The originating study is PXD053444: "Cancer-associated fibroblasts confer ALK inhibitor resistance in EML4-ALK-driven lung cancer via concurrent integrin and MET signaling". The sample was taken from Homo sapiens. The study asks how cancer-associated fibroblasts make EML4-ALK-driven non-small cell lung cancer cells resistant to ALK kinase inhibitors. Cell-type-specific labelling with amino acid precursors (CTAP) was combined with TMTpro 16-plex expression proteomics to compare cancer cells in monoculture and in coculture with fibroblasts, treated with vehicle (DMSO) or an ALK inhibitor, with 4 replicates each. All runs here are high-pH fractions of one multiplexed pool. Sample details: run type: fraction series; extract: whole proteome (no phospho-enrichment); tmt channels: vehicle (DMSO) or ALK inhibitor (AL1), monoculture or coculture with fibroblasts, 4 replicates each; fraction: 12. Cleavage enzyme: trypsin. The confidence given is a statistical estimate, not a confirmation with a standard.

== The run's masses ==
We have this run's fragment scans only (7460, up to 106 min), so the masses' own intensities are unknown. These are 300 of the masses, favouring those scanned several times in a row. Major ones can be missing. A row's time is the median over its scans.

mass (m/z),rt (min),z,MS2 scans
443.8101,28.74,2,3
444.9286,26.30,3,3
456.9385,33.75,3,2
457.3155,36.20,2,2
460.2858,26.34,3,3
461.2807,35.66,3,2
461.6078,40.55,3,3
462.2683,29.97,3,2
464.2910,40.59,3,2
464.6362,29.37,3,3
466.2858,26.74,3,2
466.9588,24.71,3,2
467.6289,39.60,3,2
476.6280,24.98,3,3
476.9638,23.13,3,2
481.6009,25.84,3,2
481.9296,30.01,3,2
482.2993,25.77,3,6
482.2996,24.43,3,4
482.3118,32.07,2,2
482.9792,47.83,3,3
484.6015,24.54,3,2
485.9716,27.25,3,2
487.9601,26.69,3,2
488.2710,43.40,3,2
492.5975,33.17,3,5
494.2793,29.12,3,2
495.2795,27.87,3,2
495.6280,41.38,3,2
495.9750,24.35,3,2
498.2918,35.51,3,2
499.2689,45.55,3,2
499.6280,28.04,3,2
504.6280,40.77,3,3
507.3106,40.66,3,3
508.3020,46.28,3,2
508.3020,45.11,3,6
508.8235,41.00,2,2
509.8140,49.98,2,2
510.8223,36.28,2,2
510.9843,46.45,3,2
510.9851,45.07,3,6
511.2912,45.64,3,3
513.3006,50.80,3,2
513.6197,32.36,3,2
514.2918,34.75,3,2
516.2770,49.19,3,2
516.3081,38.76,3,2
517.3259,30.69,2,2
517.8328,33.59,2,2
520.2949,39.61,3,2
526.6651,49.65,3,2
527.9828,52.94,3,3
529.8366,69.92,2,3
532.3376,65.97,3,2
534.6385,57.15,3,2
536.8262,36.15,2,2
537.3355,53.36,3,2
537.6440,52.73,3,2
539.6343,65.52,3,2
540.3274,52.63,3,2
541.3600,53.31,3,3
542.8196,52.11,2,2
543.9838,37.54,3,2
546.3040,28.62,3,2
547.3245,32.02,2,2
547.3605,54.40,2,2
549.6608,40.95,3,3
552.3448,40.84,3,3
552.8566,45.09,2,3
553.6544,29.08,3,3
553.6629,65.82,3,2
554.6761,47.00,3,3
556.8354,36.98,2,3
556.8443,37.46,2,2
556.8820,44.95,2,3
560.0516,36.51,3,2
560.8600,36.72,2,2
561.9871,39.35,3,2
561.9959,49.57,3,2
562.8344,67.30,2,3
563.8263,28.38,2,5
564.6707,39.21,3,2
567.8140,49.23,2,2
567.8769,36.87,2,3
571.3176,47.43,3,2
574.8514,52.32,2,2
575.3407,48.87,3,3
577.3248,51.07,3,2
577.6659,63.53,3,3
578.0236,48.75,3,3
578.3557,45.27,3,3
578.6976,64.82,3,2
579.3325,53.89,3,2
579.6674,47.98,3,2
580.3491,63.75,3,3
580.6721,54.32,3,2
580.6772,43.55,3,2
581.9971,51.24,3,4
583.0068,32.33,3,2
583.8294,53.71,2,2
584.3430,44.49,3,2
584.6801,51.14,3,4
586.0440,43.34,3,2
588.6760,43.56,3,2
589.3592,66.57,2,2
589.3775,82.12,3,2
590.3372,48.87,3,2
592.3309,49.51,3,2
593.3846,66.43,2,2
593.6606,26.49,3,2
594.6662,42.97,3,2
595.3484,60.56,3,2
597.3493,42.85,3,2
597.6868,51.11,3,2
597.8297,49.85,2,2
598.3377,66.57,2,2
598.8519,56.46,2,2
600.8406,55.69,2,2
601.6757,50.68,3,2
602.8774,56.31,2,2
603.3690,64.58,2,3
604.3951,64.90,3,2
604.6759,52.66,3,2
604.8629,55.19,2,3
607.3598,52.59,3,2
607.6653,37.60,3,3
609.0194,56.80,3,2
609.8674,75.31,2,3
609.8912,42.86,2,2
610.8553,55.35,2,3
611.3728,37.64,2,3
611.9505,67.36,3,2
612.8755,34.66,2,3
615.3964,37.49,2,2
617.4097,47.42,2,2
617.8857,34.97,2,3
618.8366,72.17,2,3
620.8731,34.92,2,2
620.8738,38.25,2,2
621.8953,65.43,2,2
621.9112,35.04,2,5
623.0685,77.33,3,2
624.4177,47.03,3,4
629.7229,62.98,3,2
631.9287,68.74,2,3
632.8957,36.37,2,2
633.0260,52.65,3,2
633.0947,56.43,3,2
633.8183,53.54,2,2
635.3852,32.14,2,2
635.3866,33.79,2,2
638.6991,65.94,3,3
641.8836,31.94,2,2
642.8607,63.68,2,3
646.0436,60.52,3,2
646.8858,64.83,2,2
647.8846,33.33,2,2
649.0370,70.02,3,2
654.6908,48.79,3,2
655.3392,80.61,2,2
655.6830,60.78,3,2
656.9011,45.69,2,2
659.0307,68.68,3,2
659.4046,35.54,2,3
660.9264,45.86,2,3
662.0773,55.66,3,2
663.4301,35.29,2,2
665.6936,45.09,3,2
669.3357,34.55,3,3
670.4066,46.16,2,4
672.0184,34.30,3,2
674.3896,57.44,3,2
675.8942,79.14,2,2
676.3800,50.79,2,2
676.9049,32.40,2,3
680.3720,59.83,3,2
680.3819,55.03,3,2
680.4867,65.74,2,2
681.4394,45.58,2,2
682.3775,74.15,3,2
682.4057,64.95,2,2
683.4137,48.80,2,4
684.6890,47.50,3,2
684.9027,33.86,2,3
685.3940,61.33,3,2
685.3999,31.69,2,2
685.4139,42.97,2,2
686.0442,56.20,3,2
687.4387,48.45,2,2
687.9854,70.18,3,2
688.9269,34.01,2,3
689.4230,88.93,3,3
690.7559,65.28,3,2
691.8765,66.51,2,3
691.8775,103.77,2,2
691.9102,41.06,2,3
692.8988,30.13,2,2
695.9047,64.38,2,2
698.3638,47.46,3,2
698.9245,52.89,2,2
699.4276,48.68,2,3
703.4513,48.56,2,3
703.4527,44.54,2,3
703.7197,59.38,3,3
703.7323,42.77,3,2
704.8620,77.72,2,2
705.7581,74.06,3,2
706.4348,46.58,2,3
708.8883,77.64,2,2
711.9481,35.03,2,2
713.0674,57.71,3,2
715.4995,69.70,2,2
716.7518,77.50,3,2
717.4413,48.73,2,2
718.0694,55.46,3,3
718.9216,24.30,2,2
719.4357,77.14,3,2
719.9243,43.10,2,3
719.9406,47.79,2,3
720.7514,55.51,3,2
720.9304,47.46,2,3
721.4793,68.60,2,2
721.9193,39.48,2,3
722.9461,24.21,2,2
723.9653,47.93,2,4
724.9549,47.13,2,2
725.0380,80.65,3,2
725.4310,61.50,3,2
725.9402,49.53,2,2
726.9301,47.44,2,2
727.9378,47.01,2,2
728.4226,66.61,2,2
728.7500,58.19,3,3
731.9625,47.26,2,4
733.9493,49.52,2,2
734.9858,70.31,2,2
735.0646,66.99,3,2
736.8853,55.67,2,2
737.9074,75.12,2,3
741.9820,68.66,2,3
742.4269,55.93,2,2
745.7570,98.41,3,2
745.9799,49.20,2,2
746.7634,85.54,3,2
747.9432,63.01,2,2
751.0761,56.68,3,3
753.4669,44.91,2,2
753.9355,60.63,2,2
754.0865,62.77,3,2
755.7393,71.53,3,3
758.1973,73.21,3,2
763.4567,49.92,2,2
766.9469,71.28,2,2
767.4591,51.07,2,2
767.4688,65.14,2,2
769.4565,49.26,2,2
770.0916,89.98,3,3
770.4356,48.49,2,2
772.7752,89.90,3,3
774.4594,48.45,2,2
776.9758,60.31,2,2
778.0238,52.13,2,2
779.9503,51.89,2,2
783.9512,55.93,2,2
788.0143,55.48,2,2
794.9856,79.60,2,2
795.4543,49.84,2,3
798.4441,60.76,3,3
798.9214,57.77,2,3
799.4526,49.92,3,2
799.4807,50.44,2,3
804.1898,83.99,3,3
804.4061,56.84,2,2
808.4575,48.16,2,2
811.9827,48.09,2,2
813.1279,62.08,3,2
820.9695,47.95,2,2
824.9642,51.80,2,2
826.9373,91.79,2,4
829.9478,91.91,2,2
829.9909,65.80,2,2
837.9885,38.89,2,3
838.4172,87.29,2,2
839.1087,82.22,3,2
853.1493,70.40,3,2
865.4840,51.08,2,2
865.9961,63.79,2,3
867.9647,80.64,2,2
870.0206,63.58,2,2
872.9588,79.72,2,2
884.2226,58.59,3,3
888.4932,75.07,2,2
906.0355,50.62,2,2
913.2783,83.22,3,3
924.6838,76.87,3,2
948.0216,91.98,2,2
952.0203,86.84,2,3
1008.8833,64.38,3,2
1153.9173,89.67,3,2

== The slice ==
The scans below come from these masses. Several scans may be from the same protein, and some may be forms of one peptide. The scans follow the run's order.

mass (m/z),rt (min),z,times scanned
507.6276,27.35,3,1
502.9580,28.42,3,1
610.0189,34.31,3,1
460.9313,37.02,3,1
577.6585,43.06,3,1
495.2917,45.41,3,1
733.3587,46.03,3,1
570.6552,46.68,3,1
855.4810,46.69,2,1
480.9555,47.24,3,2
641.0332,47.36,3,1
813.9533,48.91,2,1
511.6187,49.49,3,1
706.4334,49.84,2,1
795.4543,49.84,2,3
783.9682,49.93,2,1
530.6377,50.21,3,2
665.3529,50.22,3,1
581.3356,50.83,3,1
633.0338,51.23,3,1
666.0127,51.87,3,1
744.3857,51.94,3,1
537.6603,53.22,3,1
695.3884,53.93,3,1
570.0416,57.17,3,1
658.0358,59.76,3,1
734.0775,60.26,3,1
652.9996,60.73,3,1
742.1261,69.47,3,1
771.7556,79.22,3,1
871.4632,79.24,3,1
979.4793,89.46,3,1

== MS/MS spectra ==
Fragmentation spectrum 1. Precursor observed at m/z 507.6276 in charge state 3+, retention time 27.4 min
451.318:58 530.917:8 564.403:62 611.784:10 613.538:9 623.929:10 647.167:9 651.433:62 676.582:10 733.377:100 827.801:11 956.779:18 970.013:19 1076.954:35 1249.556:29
Best candidate: (tmtpro)-QQGDHSLK(tmtpro), 0.98
Protein: Splicing factor 3B subunit 2 (SF3B2, Q13435)
Fragment ions: 451.318 (y1+) | 564.403 (y2+) | 651.433 (y3+) | 733.377 (b4+)

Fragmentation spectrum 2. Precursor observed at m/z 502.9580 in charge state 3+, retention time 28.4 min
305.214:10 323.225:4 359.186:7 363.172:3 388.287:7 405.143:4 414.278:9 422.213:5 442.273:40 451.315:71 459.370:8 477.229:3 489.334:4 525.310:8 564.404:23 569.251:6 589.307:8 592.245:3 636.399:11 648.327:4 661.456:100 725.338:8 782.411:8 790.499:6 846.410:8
Best candidate: (tmtpro)-HM(ox)QEPLK(tmtpro), 0.99
Protein: Microtubule-associated protein 1A (MAP1A, P78559)
Fragment ions: 305.214 (tag ion) | 359.186 (b3++) | 405.143 (int M(ox)QE) | 414.278 (a1+) | 442.273 (b1+) | 451.315 (y1+) | 525.310 (b2-CH4SO+) | 564.404 (y2+) | 589.307 (b2+) | 661.456 (y3+) | 782.411 (b4-CH4SO+) | 790.499 (y4+) | 846.410 (b4+)

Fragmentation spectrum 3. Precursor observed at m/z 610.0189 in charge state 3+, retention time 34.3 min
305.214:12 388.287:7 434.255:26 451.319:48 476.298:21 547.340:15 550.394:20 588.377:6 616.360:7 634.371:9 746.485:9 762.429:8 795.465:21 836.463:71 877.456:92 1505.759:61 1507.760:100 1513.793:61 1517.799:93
Best candidate: (tmtpro)-ELSQDSTGRVK(tmtpro), 0.99
Protein: Spermine synthase (SMS, P52788)
Fragment ions: 305.214 (tag ion) | 434.255 (b1+) | 451.319 (y1+) | 476.298 (y6++) | 547.340 (b2+) | 616.360 (b3-H2O+) | 634.371 (b3+) | 746.485 (y4-NH3+) | 762.429 (b4+) | 877.456 (b5+)

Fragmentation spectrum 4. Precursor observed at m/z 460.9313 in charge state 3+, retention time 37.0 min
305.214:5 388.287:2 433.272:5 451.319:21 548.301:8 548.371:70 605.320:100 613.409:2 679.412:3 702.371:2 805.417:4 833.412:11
Best candidate: (tmtpro)-QDGPMPK(tmtpro), 0.99
Protein: Vesicle-associated membrane protein-associated protein A (VAPA, Q9P0L0)
Fragment ions: 305.214 (tag ion) | 433.272 (b1+) | 451.319 (y1+) | 548.301 (b2+) | 548.371 (y2+) | 605.320 (b3+) | 679.412 (y3+) | 702.371 (b4+) | 805.417 (a5+) | 833.412 (b5+)

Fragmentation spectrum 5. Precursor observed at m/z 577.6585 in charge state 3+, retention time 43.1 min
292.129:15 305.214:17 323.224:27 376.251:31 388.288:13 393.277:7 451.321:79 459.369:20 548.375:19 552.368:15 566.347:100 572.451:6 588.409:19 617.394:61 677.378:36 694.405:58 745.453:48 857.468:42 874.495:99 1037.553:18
Best candidate: (tmtpro)-AQLQEYQDK(tmtpro), 0.99
Protein: Golgin subfamily B member 1 (GOLGB1, Q14789)
Fragment ions: 292.129 (int YQ) | 305.214 (tag ion) | 376.251 (b1+) | 451.321 (y1+) | 566.347 (y2+) | 617.394 (b3+) | 677.378 (y3-NH3+) | 694.405 (y3+) | 745.453 (b4+) | 857.468 (y4+) | 874.495 (b5+) | 1037.553 (b6+)

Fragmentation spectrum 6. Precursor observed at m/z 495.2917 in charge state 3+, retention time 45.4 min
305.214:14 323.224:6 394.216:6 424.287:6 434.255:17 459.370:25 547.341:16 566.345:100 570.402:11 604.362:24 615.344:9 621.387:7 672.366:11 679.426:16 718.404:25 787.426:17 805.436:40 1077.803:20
Best candidate: (tmtpro)-ELGNSLDK(tmtpro), 0.99
Protein: U4/U6 small nuclear ribonucleoprotein Prp31 (PRPF31, Q8WWY3)
Fragment ions: 305.214 (tag ion) | 434.255 (b1+) | 547.341 (b2+) | 566.345 (y2+) | 604.362 (b3+) | 679.426 (y3+) | 718.404 (b4+) | 787.426 (b5-H2O+) | 805.436 (b5+)

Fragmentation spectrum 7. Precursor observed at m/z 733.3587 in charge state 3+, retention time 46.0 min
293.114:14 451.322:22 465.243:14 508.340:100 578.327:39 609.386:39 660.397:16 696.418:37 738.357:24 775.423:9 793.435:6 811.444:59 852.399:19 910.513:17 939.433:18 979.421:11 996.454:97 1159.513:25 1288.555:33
Best candidate: (tmtpro)-C(cam)IC(cam)NSGYEVDSTGK(tmtpro), 0.99
Protein: Fibrillin-1 (FBN1, P35555)
Fragment ions: 293.114 (int YE) | 451.322 (y1+) | 465.243 (b1+) | 508.340 (y2+) | 578.327 (b2+) | 609.386 (y3+) | 696.418 (y4+) | 738.357 (b3+) | 793.435 (y5-H2O+) | 811.444 (y5+) | 852.399 (b4+) | 910.513 (y6+) | 939.433 (b5+) | 979.421 (b6-NH3+) | 996.454 (b6+) | 1159.513 (b7+) | 1288.555 (b8+)

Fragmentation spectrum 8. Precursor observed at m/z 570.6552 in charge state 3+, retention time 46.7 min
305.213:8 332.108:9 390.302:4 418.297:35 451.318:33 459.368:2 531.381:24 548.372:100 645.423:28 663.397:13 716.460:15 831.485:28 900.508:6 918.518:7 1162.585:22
Best candidate: (tmtpro)-IINADSEDPK(tmtpro), 0.99
Protein: 26S proteasome regulatory subunit 7 (PSMC2, P35998)
Fragment ions: 305.213 (tag ion) | 332.108 (int DSE) | 390.302 (a1+) | 418.297 (b1+) | 451.318 (y1+) | 531.381 (b2+) | 548.372 (y2+) | 645.423 (b3+) | 663.397 (y3+) | 716.460 (b4+) | 831.485 (b5+) | 900.508 (b6-H2O+) | 918.518 (b6+) | 1162.585 (b8+)

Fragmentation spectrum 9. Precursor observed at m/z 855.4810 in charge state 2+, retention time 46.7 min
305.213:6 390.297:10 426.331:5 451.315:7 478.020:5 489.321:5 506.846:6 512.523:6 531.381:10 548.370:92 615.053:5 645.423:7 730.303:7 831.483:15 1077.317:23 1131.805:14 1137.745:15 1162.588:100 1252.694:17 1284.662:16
Same neutral mass as scan 8, at another charge and at about the same time. Recurring here: that scan's b2+, b3+, b5+, b8+, y1+ and y2+.
Best candidate: (tmtpro)-IINADSEDPK(tmtpro), 0.98
Protein: 26S proteasome regulatory subunit 7 (PSMC2, P35998)
Fragment ions: 305.213 (tag ion) | 451.315 (y1+) | 531.381 (b2+) | 548.370 (y2+) | 645.423 (b3+) | 831.483 (b5+) | 1162.588 (b8+)

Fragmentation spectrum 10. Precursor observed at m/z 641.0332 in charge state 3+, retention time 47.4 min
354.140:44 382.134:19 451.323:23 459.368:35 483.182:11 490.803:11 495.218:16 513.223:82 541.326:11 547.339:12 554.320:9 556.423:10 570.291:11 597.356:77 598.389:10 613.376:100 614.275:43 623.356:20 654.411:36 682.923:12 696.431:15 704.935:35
Best candidate: (tmtpro)-K(tmtpro)QDTILTHDEL, 0.90
Protein: UDP-glucose:glycoprotein glucosyltransferase 2 (UGGT2, Q9NYU1)
Fragment ions: 354.140 (int THD) | 382.134 (int HDE) | 483.182 (int THDE) | 490.803 (b3++) | 495.218 (y4-H2O+) | 541.326 (b4++) | 614.275 (y5+) | 654.411 (b6++) | 704.935 (b7++)

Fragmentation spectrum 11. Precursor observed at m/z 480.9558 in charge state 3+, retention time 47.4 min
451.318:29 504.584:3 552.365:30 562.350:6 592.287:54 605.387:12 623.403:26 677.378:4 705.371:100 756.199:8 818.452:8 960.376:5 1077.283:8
Best candidate: (tmtpro)-DGDLIATK(tmtpro), 0.99
Protein: Calumenin (CALU, O43852)
Fragment ions: 451.318 (y1+) | 552.365 (y2+) | 592.287 (b3+) | 605.387 (y3-H2O+) | 623.403 (y3+) | 677.378 (a4+) | 705.371 (b4+) | 818.452 (b5+)

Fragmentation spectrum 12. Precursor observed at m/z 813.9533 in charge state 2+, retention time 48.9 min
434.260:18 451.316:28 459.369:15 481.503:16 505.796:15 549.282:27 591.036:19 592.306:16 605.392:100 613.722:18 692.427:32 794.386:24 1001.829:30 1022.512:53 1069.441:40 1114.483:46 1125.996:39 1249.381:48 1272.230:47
Best candidate: (tmtpro)-EDLC(cam)ISPGK(tmtpro), 0.75
Protein: Exosome complex component RRP43 (EXOSC8, Q96B26), if the peptide is right
Fragment ions: 434.260 (b1+) | 451.316 (y1+) | 549.282 (b2+) | 605.392 (y3+) | 692.427 (y4+) | 1022.512 (b6+)

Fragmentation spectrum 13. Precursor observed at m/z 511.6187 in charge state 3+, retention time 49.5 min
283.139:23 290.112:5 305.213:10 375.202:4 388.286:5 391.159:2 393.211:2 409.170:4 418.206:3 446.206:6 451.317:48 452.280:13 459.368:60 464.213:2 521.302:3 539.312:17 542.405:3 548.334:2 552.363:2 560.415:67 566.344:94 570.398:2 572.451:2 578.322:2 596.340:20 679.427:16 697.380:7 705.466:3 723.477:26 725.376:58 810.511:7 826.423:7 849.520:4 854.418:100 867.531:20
Best candidate: (tmtpro)-FSGEELDK(tmtpro), 0.99
Protein: Alpha-2-macroglobulin receptor-associated protein (LRPAP1, P30533)
Fragment ions: 305.213 (tag ion) | 451.317 (y1+) | 452.280 (b1+) | 521.302 (b2-H2O+) | 539.312 (b2+) | 548.334 (y2-H2O+) | 566.344 (y2+) | 578.322 (b3-H2O+) | 679.427 (y3+) | 697.380 (a4+) | 725.376 (b4+) | 826.423 (a5+) | 854.418 (b5+)

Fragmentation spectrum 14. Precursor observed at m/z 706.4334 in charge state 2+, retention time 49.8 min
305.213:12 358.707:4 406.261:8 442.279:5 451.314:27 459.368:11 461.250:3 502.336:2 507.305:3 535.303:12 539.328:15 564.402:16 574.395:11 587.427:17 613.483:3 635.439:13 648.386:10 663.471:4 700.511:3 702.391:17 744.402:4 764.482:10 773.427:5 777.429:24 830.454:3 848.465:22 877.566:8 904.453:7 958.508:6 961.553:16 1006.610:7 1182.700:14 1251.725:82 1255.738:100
Best candidate: (tmtpro)-TEIEALK(tmtpro), 0.75; alternatively (tmtpro)-TELEALK(tmtpro), 0.25
Leucine and isoleucine cannot be told apart here.
Protein: Keratin, type I cytoskeletal 18 (KRT18, P05783) (or a close relative)
Fragment ions (top candidate): 305.213 (tag ion) | 406.261 (b1+) | 451.314 (y1+) | 507.305 (a2+) | 535.303 (b2+) | 564.402 (y2+) | 635.439 (y3+) | 648.386 (b3+) | 764.482 (y4+) | 777.429 (b4+) | 830.454 (b5-H2O+) | 848.465 (b5+) | 877.566 (y5+) | 961.553 (b6+) | 1006.610 (y6+)

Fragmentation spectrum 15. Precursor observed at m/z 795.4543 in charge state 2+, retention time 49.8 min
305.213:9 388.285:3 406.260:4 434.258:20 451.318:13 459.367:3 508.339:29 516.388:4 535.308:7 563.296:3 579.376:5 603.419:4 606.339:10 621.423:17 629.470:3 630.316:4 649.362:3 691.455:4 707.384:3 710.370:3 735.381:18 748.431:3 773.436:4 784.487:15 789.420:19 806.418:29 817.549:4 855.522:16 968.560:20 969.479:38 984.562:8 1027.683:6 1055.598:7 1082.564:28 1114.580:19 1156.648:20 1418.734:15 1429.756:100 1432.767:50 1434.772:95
Best candidate: (tmtpro)-ETAEAYLGK(tmtpro), 0.99
Protein: Endoplasmic reticulum chaperone BiP (HSPA5, P11021)
Fragment ions: 305.213 (tag ion) | 406.260 (a1+) | 434.258 (b1+) | 451.318 (y1+) | 508.339 (y2+) | 535.308 (b2+) | 606.339 (b3+) | 621.423 (y3+) | 707.384 (a4+) | 735.381 (b4+) | 784.487 (y4+) | 806.418 (b5+) | 855.522 (y5+) | 969.479 (b6+) | 984.562 (y6+) | 1055.598 (y7+) | 1082.564 (b7+) | 1156.648 (y8+)

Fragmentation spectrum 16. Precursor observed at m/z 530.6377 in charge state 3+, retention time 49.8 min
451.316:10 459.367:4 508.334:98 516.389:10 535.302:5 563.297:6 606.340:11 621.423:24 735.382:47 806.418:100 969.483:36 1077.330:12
Same neutral mass as scan 15, at another charge and at about the same time. The peaks in common include that scan's b2+, b3+, b4+, b5+, b6+, y1+, y2+ and y3+.
Best candidate: (tmtpro)-ETAEAYLGK(tmtpro), 0.99
Protein: Endoplasmic reticulum chaperone BiP (HSPA5, P11021)
Fragment ions: 451.316 (y1+) | 508.334 (y2+) | 535.302 (b2+) | 606.340 (b3+) | 621.423 (y3+) | 735.382 (b4+) | 806.418 (b5+) | 969.483 (b6+)

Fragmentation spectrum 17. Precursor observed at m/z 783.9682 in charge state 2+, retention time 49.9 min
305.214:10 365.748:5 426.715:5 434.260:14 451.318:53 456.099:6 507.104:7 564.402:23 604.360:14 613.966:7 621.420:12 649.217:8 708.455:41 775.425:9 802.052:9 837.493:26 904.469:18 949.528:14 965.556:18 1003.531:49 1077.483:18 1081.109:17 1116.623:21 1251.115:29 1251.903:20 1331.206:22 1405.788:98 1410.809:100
Best candidate: (tmtpro)-EGLGNEVLK(tmtpro), 0.99
Protein: NBAS subunit of NRZ tethering complex (NBAS, A2RRP1)
Fragment ions: 305.214 (tag ion) | 434.260 (b1+) | 451.318 (y1+) | 564.402 (y2+) | 604.360 (b3+) | 775.425 (b5+) | 904.469 (b6+) | 1003.531 (b7+) | 1116.623 (b8+)

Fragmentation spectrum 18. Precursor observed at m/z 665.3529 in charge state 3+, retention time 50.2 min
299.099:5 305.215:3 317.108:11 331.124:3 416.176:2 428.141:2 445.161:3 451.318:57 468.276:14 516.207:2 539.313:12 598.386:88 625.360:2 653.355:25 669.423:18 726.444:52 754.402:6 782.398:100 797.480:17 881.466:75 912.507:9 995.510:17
Best candidate: (tmtpro)-YANEVNSDAGAFK(tmtpro), 0.99
Protein: Signal recognition particle subunit SRP68 (SRP68, Q9UHB9)
Fragment ions: 299.099 (int NSD-H2O) | 305.215 (tag ion) | 317.108 (int NSD) | 331.124 (int SDAG) | 416.176 (int VNSD) | 451.318 (y1+) | 468.276 (b1+) | 539.313 (b2+) | 598.386 (y2+) | 625.360 (a3+) | 653.355 (b3+) | 669.423 (y3+) | 726.444 (y4+) | 754.402 (a4+) | 782.398 (b4+) | 797.480 (y5+) | 881.466 (b5+) | 912.507 (y6+) | 995.510 (b6+)

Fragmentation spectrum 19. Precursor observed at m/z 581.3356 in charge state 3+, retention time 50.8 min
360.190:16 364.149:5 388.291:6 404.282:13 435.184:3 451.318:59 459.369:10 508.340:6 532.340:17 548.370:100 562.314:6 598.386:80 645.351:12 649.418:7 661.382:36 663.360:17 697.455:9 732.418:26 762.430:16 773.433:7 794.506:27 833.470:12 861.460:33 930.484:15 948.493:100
Best candidate: (tmtpro)-VQEAESPVFK(tmtpro), 0.99
Protein: Sodium-dependent phosphate transporter 2 (SLC20A2, Q08357)
Fragment ions: 404.282 (b1+) | 451.318 (y1+) | 532.340 (b2+) | 598.386 (y2+) | 661.382 (b3+) | 697.455 (y3+) | 732.418 (b4+) | 794.506 (y4+) | 861.460 (b5+) | 930.484 (b6-H2O+) | 948.493 (b6+)
Probably co-isolated: (tmtpro)-QETVADFTPK(tmtpro) (3+), giving 548.370 (y2+) | 562.314 (b2+) | 649.418 (y3+) | 663.360 (b3+) | 762.430 (b4+) | 833.470 (b5+)

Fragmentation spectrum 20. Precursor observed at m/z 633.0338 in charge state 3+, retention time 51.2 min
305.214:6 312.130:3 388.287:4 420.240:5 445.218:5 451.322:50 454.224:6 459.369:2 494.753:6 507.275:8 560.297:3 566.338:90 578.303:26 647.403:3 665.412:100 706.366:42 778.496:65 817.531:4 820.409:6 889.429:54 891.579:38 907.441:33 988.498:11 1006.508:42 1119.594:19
Best candidate: (tmtpro)-DSAQNSVIIVDK(tmtpro), 0.99
Protein: Transferrin receptor protein 1 (TFRC, P02786)
Fragment ions: 305.214 (tag ion) | 420.240 (b1+) | 451.322 (y1+) | 507.275 (b2+) | 560.297 (b3-H2O+) | 566.338 (y2+) | 578.303 (b3+) | 647.403 (y3-H2O+) | 665.412 (y3+) | 706.366 (b4+) | 778.496 (y4+) | 820.409 (b5+) | 889.429 (b6-H2O+) | 891.579 (y5+) | 907.441 (b6+) | 988.498 (b7-H2O+) | 1006.508 (b7+) | 1119.594 (b8+)

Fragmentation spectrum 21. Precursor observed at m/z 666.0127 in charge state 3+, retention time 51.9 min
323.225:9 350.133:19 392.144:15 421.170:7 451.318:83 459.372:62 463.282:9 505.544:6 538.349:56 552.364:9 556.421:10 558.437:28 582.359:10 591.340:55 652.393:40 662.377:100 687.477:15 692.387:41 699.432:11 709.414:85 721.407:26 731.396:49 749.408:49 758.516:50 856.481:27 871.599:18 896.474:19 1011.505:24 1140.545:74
Best candidate: (tmtpro)-GTGAASFDEFGNSK(tmtpro), 0.99
Protein: Transcription initiation factor IIB (GTF2B, Q00403)
Fragment ions: 350.133 (int SFD) | 392.144 (int FDE) | 421.170 (int ASFD) | 451.318 (y1+) | 463.282 (b2+) | 538.349 (y2+) | 591.340 (b4+) | 652.393 (y3+) | 662.377 (b5+) | 692.387 (y4-NH3+) | 709.414 (y4+) | 731.396 (b6-H2O+) | 749.408 (b6+) | 856.481 (y5+) | 896.474 (b7+) | 1011.505 (b8+) | 1140.545 (b9+)

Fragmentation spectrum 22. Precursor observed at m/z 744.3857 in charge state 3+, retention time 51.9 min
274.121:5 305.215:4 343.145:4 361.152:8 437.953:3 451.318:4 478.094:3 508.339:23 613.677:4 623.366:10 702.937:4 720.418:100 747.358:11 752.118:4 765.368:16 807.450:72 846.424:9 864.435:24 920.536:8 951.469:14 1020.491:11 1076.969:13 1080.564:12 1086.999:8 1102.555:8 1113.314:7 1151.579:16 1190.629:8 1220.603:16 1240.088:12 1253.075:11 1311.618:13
Best candidate: (tmtpro)-GDNSSVSSLC(cam)ISPDGK(tmtpro), 0.99
Protein: WD repeat-containing protein 43 (WDR43, Q15061)
Fragment ions: 274.121 (int LC(cam)) | 305.215 (tag ion) | 343.145 (int SLC(cam)-H2O) | 361.152 (int SLC(cam)) | 451.318 (y1+) | 508.339 (y2+) | 623.366 (y3+) | 720.418 (y4+) | 747.358 (b5-H2O+) | 765.368 (b5+) | 807.450 (y5+) | 846.424 (b6-H2O+) | 864.435 (b6+) | 920.536 (y6+) | 951.469 (b7+) | 1020.491 (b8-H2O+) | 1080.564 (y7+) | 1151.579 (b9+) | 1311.618 (b10+)

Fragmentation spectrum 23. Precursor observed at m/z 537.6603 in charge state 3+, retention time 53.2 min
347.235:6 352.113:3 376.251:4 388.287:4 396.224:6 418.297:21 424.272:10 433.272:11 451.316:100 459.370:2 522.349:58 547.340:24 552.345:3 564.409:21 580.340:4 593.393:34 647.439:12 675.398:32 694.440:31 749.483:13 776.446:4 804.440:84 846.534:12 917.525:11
Best candidate: (tmtpro)-IEQELTAAK(tmtpro), 0.99
Protein: Charged multivesicular body protein 4b (CHMP4B, Q9H444)
Fragment ions: 418.297 (b1+) | 451.316 (y1+) | 547.340 (b2+) | 593.393 (y3+) | 675.398 (b3+) | 694.440 (y4+) | 776.446 (a4+) | 804.440 (b4+) | 917.525 (b5+)

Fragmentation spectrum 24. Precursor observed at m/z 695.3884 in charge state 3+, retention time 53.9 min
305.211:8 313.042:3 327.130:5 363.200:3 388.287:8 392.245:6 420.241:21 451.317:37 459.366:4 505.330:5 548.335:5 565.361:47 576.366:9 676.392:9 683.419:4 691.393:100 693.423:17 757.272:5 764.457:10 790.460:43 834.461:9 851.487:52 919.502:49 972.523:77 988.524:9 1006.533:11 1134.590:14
Best candidate: (tmtpro)-SLADVESQVSAQNK(tmtpro), 0.99
Protein: Golgin subfamily B member 1 (GOLGB1, Q14789)
Fragment ions: 392.245 (b1+) | 451.317 (y1+) | 505.330 (b2+) | 548.335 (y2-NH3+) | 565.361 (y2+) | 576.366 (b3+) | 676.392 (y3-NH3+) | 691.393 (b4+) | 693.423 (y3+) | 764.457 (y4+) | 790.460 (b5+) | 834.461 (y5-NH3+) | 851.487 (y5+) | 919.502 (b6+) | 988.524 (b7-H2O+) | 1006.533 (b7+) | 1134.590 (b8+)

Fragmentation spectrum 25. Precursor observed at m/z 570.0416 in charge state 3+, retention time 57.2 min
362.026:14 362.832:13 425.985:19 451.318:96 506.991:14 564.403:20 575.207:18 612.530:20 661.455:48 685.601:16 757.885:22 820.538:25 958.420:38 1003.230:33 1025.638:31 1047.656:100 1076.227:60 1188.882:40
Best candidate: (tmtpro)-RFLVLNPIK(tmtpro), 0.98
Protein: MAP/microtubule affinity-regulating kinase 3 (MARK3, P27448)
Fragment ions: 451.318 (y1+) | 564.403 (y2+) | 661.455 (y3+) | 820.538 (b4+) | 1047.656 (b6+)

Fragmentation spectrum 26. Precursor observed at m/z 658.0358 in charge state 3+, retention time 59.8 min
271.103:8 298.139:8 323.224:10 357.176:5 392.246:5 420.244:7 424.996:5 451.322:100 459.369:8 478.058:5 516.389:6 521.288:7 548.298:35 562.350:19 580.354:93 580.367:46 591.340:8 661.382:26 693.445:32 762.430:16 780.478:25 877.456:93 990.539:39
Best candidate: (tmtpro)-DQLTDLSNSLEK(tmtpro) at M+1, 0.99
Protein: Golgin subfamily B member 1 (GOLGB1, Q14789)
Fragment ions: 392.246 (a1+) | 420.244 (b1+) | 451.322 (y1+) | 548.298 (b2+) | 562.350 (y2-H2O+) | 661.382 (b3+) | 693.445 (y3+) | 762.430 (b4+) | 780.478 (y4+) | 877.456 (b5+) | 990.539 (b6+)

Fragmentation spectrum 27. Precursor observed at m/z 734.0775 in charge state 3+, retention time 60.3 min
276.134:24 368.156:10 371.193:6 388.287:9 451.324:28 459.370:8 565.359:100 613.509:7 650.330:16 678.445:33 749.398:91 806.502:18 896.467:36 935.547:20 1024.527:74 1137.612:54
Best candidate: (tmtpro)-SEEVFQLQEQINK(tmtpro), 0.99
Protein: Golgin subfamily B member 1 (GOLGB1, Q14789)
Fragment ions: 276.134 (int FQ) | 371.193 (int LQE) | 451.324 (y1+) | 565.359 (y2+) | 650.330 (b3+) | 678.445 (y3+) | 749.398 (b4+) | 806.502 (y4+) | 896.467 (b5+) | 935.547 (y5+) | 1024.527 (b6+) | 1137.612 (b7+)

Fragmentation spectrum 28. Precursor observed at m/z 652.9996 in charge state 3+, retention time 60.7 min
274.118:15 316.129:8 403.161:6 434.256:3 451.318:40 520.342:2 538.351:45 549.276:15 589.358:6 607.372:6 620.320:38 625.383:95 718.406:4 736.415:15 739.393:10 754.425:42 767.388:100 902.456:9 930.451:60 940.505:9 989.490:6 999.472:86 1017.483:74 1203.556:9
Best candidate: (tmtpro)-EDAFYSWESSK(tmtpro), 0.99
Protein: Eukaryotic translation initiation factor 4 gamma 1 (EIF4G1, Q04637)
Fragment ions: 274.118 (int SW) | 316.129 (int WE) | 403.161 (int SWE) | 434.256 (b1+) | 451.318 (y1+) | 520.342 (y2-H2O+) | 538.351 (y2+) | 607.372 (y3-H2O+) | 620.320 (b3+) | 625.383 (y3+) | 736.415 (y4-H2O+) | 739.393 (a4+) | 754.425 (y4+) | 767.388 (b4+) | 902.456 (a5+) | 930.451 (b5+) | 940.505 (y5+) | 989.490 (a6+) | 999.472 (b6-H2O+) | 1017.483 (b6+) | 1203.556 (b7+)

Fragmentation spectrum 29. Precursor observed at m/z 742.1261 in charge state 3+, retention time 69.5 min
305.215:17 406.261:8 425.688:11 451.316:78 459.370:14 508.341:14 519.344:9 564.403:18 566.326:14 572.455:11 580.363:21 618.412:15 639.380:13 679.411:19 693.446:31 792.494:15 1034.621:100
Best candidate: (tmtpro)-FNLILRQPMILEK(tmtpro) at M+1, 0.99
Protein: Elongation factor Tu, mitochondrial (TUFM, P49411)
Fragment ions: 305.215 (tag ion) | 451.316 (y1+) | 566.326 (b2+) | 580.363 (y2+) | 679.411 (b3+) | 693.446 (y3+) | 792.494 (b4+) | 1034.621 (y6+)

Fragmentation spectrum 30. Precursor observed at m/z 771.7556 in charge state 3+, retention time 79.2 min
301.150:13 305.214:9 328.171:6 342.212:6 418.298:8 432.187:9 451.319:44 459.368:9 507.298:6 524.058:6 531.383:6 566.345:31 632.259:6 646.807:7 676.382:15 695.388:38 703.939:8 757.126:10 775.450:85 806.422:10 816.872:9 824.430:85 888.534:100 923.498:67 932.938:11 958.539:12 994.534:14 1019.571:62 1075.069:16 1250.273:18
Best candidate: (tmtpro)-IEEVLMTAQAVEEDK(tmtpro), 0.99
Protein: Rho guanine nucleotide exchange factor 12 (ARHGEF12, Q9NZN5)
Fragment ions: 301.150 (int TAQ) | 305.214 (tag ion) | 418.298 (b1+) | 432.187 (int MTAQ) | 451.319 (y1+) | 566.345 (y2+) | 676.382 (b3+) | 695.388 (y3+) | 775.450 (b4+) | 806.422 (y4-H2O+) | 824.430 (y4+) | 888.534 (b5+) | 923.498 (y5+) | 994.534 (y6+) | 1019.571 (b6+)

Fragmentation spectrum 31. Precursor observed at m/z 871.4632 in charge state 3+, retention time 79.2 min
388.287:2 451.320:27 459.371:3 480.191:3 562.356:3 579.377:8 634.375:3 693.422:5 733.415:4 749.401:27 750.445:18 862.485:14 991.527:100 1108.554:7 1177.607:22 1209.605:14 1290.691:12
Best candidate: (tmtpro)-DTLDIEWLLTDNEGNQK(tmtpro), 0.99
Protein: CXADR-like membrane protein (CLMP, Q9H6B4)
Fragment ions: 451.320 (y1+) | 562.356 (y2-NH3+) | 579.377 (y2+) | 634.375 (b3+) | 693.422 (y3+) | 733.415 (y4-NH3+) | 749.401 (b4+) | 750.445 (y4+) | 862.485 (b5+) | 991.527 (b6+) | 1108.554 (y7+) | 1177.607 (b7+) | 1209.605 (y8+) | 1290.691 (b8+)

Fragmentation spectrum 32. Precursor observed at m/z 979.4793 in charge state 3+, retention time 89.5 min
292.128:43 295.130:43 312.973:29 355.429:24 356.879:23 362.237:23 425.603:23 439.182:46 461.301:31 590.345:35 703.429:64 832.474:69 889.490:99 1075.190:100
Best candidate: (tmtpro)-GVEIEGPLSTETNWDIAHMISGFE, 0.90
Protein: Proteasome subunit beta type-4 (PSMB4, P28070)
Fragment ions: 292.128 (int SGF) | 295.130 (y2+) | 362.237 (b1+) | 439.182 (y4+) | 461.301 (b2+) | 590.345 (b3+) | 703.429 (b4+) | 832.474 (b5+) | 889.490 (b6+)

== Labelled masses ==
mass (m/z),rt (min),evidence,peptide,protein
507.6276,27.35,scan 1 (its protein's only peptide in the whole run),(tmtpro)-QQGDHSLK(tmtpro),SF3B2 (rests on one peptide)
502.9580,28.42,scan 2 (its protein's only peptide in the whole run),(tmtpro)-HM(ox)QEPLK(tmtpro),MAP1A (rests on one peptide)
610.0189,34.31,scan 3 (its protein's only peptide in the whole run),(tmtpro)-ELSQDSTGRVK(tmtpro),SMS (rests on one peptide)
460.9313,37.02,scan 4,(tmtpro)-QDGPMPK(tmtpro),VAPA
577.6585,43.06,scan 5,(tmtpro)-AQLQEYQDK(tmtpro),GOLGB1
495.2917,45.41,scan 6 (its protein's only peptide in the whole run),(tmtpro)-ELGNSLDK(tmtpro),PRPF31 (rests on one peptide)
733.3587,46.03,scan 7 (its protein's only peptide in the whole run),(tmtpro)-C(cam)IC(cam)NSGYEVDSTGK(tmtpro),FBN1 (rests on one peptide)
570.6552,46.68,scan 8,(tmtpro)-IINADSEDPK(tmtpro),PSMC2
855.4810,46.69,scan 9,(tmtpro)-IINADSEDPK(tmtpro),PSMC2
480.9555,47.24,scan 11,(tmtpro)-DGDLIATK(tmtpro),CALU
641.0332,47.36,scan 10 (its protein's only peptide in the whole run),(tmtpro)-K(tmtpro)QDTILTHDEL,UGGT2 (rests on one peptide)
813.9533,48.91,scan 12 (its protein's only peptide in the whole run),(tmtpro)-EDLC(cam)ISPGK(tmtpro) (uncertain),"EXOSC8, if the peptide is right (rests on one peptide)"
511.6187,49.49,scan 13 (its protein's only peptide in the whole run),(tmtpro)-FSGEELDK(tmtpro),LRPAP1 (rests on one peptide)
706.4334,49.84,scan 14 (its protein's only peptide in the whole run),(tmtpro)-TEIEALK(tmtpro) (I or L uncertain),KRT18 (or a close relative) (rests on one peptide)
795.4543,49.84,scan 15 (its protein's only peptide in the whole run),(tmtpro)-ETAEAYLGK(tmtpro),HSPA5 (rests on one peptide)
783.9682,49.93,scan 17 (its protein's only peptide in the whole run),(tmtpro)-EGLGNEVLK(tmtpro),NBAS (rests on one peptide)
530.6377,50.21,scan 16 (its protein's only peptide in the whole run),(tmtpro)-ETAEAYLGK(tmtpro),HSPA5 (rests on one peptide)
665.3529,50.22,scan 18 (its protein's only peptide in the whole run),(tmtpro)-YANEVNSDAGAFK(tmtpro),SRP68 (rests on one peptide)
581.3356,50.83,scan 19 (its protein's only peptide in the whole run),(tmtpro)-VQEAESPVFK(tmtpro),SLC20A2 (rests on one peptide)
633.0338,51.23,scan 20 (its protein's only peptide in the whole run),(tmtpro)-DSAQNSVIIVDK(tmtpro),TFRC (rests on one peptide)
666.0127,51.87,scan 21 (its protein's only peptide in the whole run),(tmtpro)-GTGAASFDEFGNSK(tmtpro),GTF2B (rests on one peptide)
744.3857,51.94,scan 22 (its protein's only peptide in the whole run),(tmtpro)-GDNSSVSSLC(cam)ISPDGK(tmtpro),WDR43 (rests on one peptide)
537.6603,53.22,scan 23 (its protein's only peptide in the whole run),(tmtpro)-IEQELTAAK(tmtpro),CHMP4B (rests on one peptide)
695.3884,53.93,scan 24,(tmtpro)-SLADVESQVSAQNK(tmtpro),GOLGB1
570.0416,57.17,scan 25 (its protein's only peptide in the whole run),(tmtpro)-RFLVLNPIK(tmtpro),MARK3 (rests on one peptide)
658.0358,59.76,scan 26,(tmtpro)-DQLTDLSNSLEK(tmtpro) at M+1,GOLGB1
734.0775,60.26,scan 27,(tmtpro)-SEEVFQLQEQINK(tmtpro),GOLGB1
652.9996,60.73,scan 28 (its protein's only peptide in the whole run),(tmtpro)-EDAFYSWESSK(tmtpro),EIF4G1 (rests on one peptide)
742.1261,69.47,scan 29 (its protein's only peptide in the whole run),(tmtpro)-FNLILRQPMILEK(tmtpro) at M+1,TUFM (rests on one peptide)
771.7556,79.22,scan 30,(tmtpro)-IEEVLMTAQAVEEDK(tmtpro),ARHGEF12
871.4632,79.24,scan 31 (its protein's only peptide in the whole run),(tmtpro)-DTLDIEWLLTDNEGNQK(tmtpro),CLMP (rests on one peptide)
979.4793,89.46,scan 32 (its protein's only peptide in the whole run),(tmtpro)-GVEIEGPLSTETNWDIAHMISGFE,PSMB4 (rests on one peptide)

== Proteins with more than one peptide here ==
- Scans 5, 24, 26 and 27: 4 peptides of Golgin subfamily B member 1 (GOLGB1, Q14789). These scans cover residues 1336-1348, 1519-1532, 2319-2330 and 2919-2927 of its 3259 residues.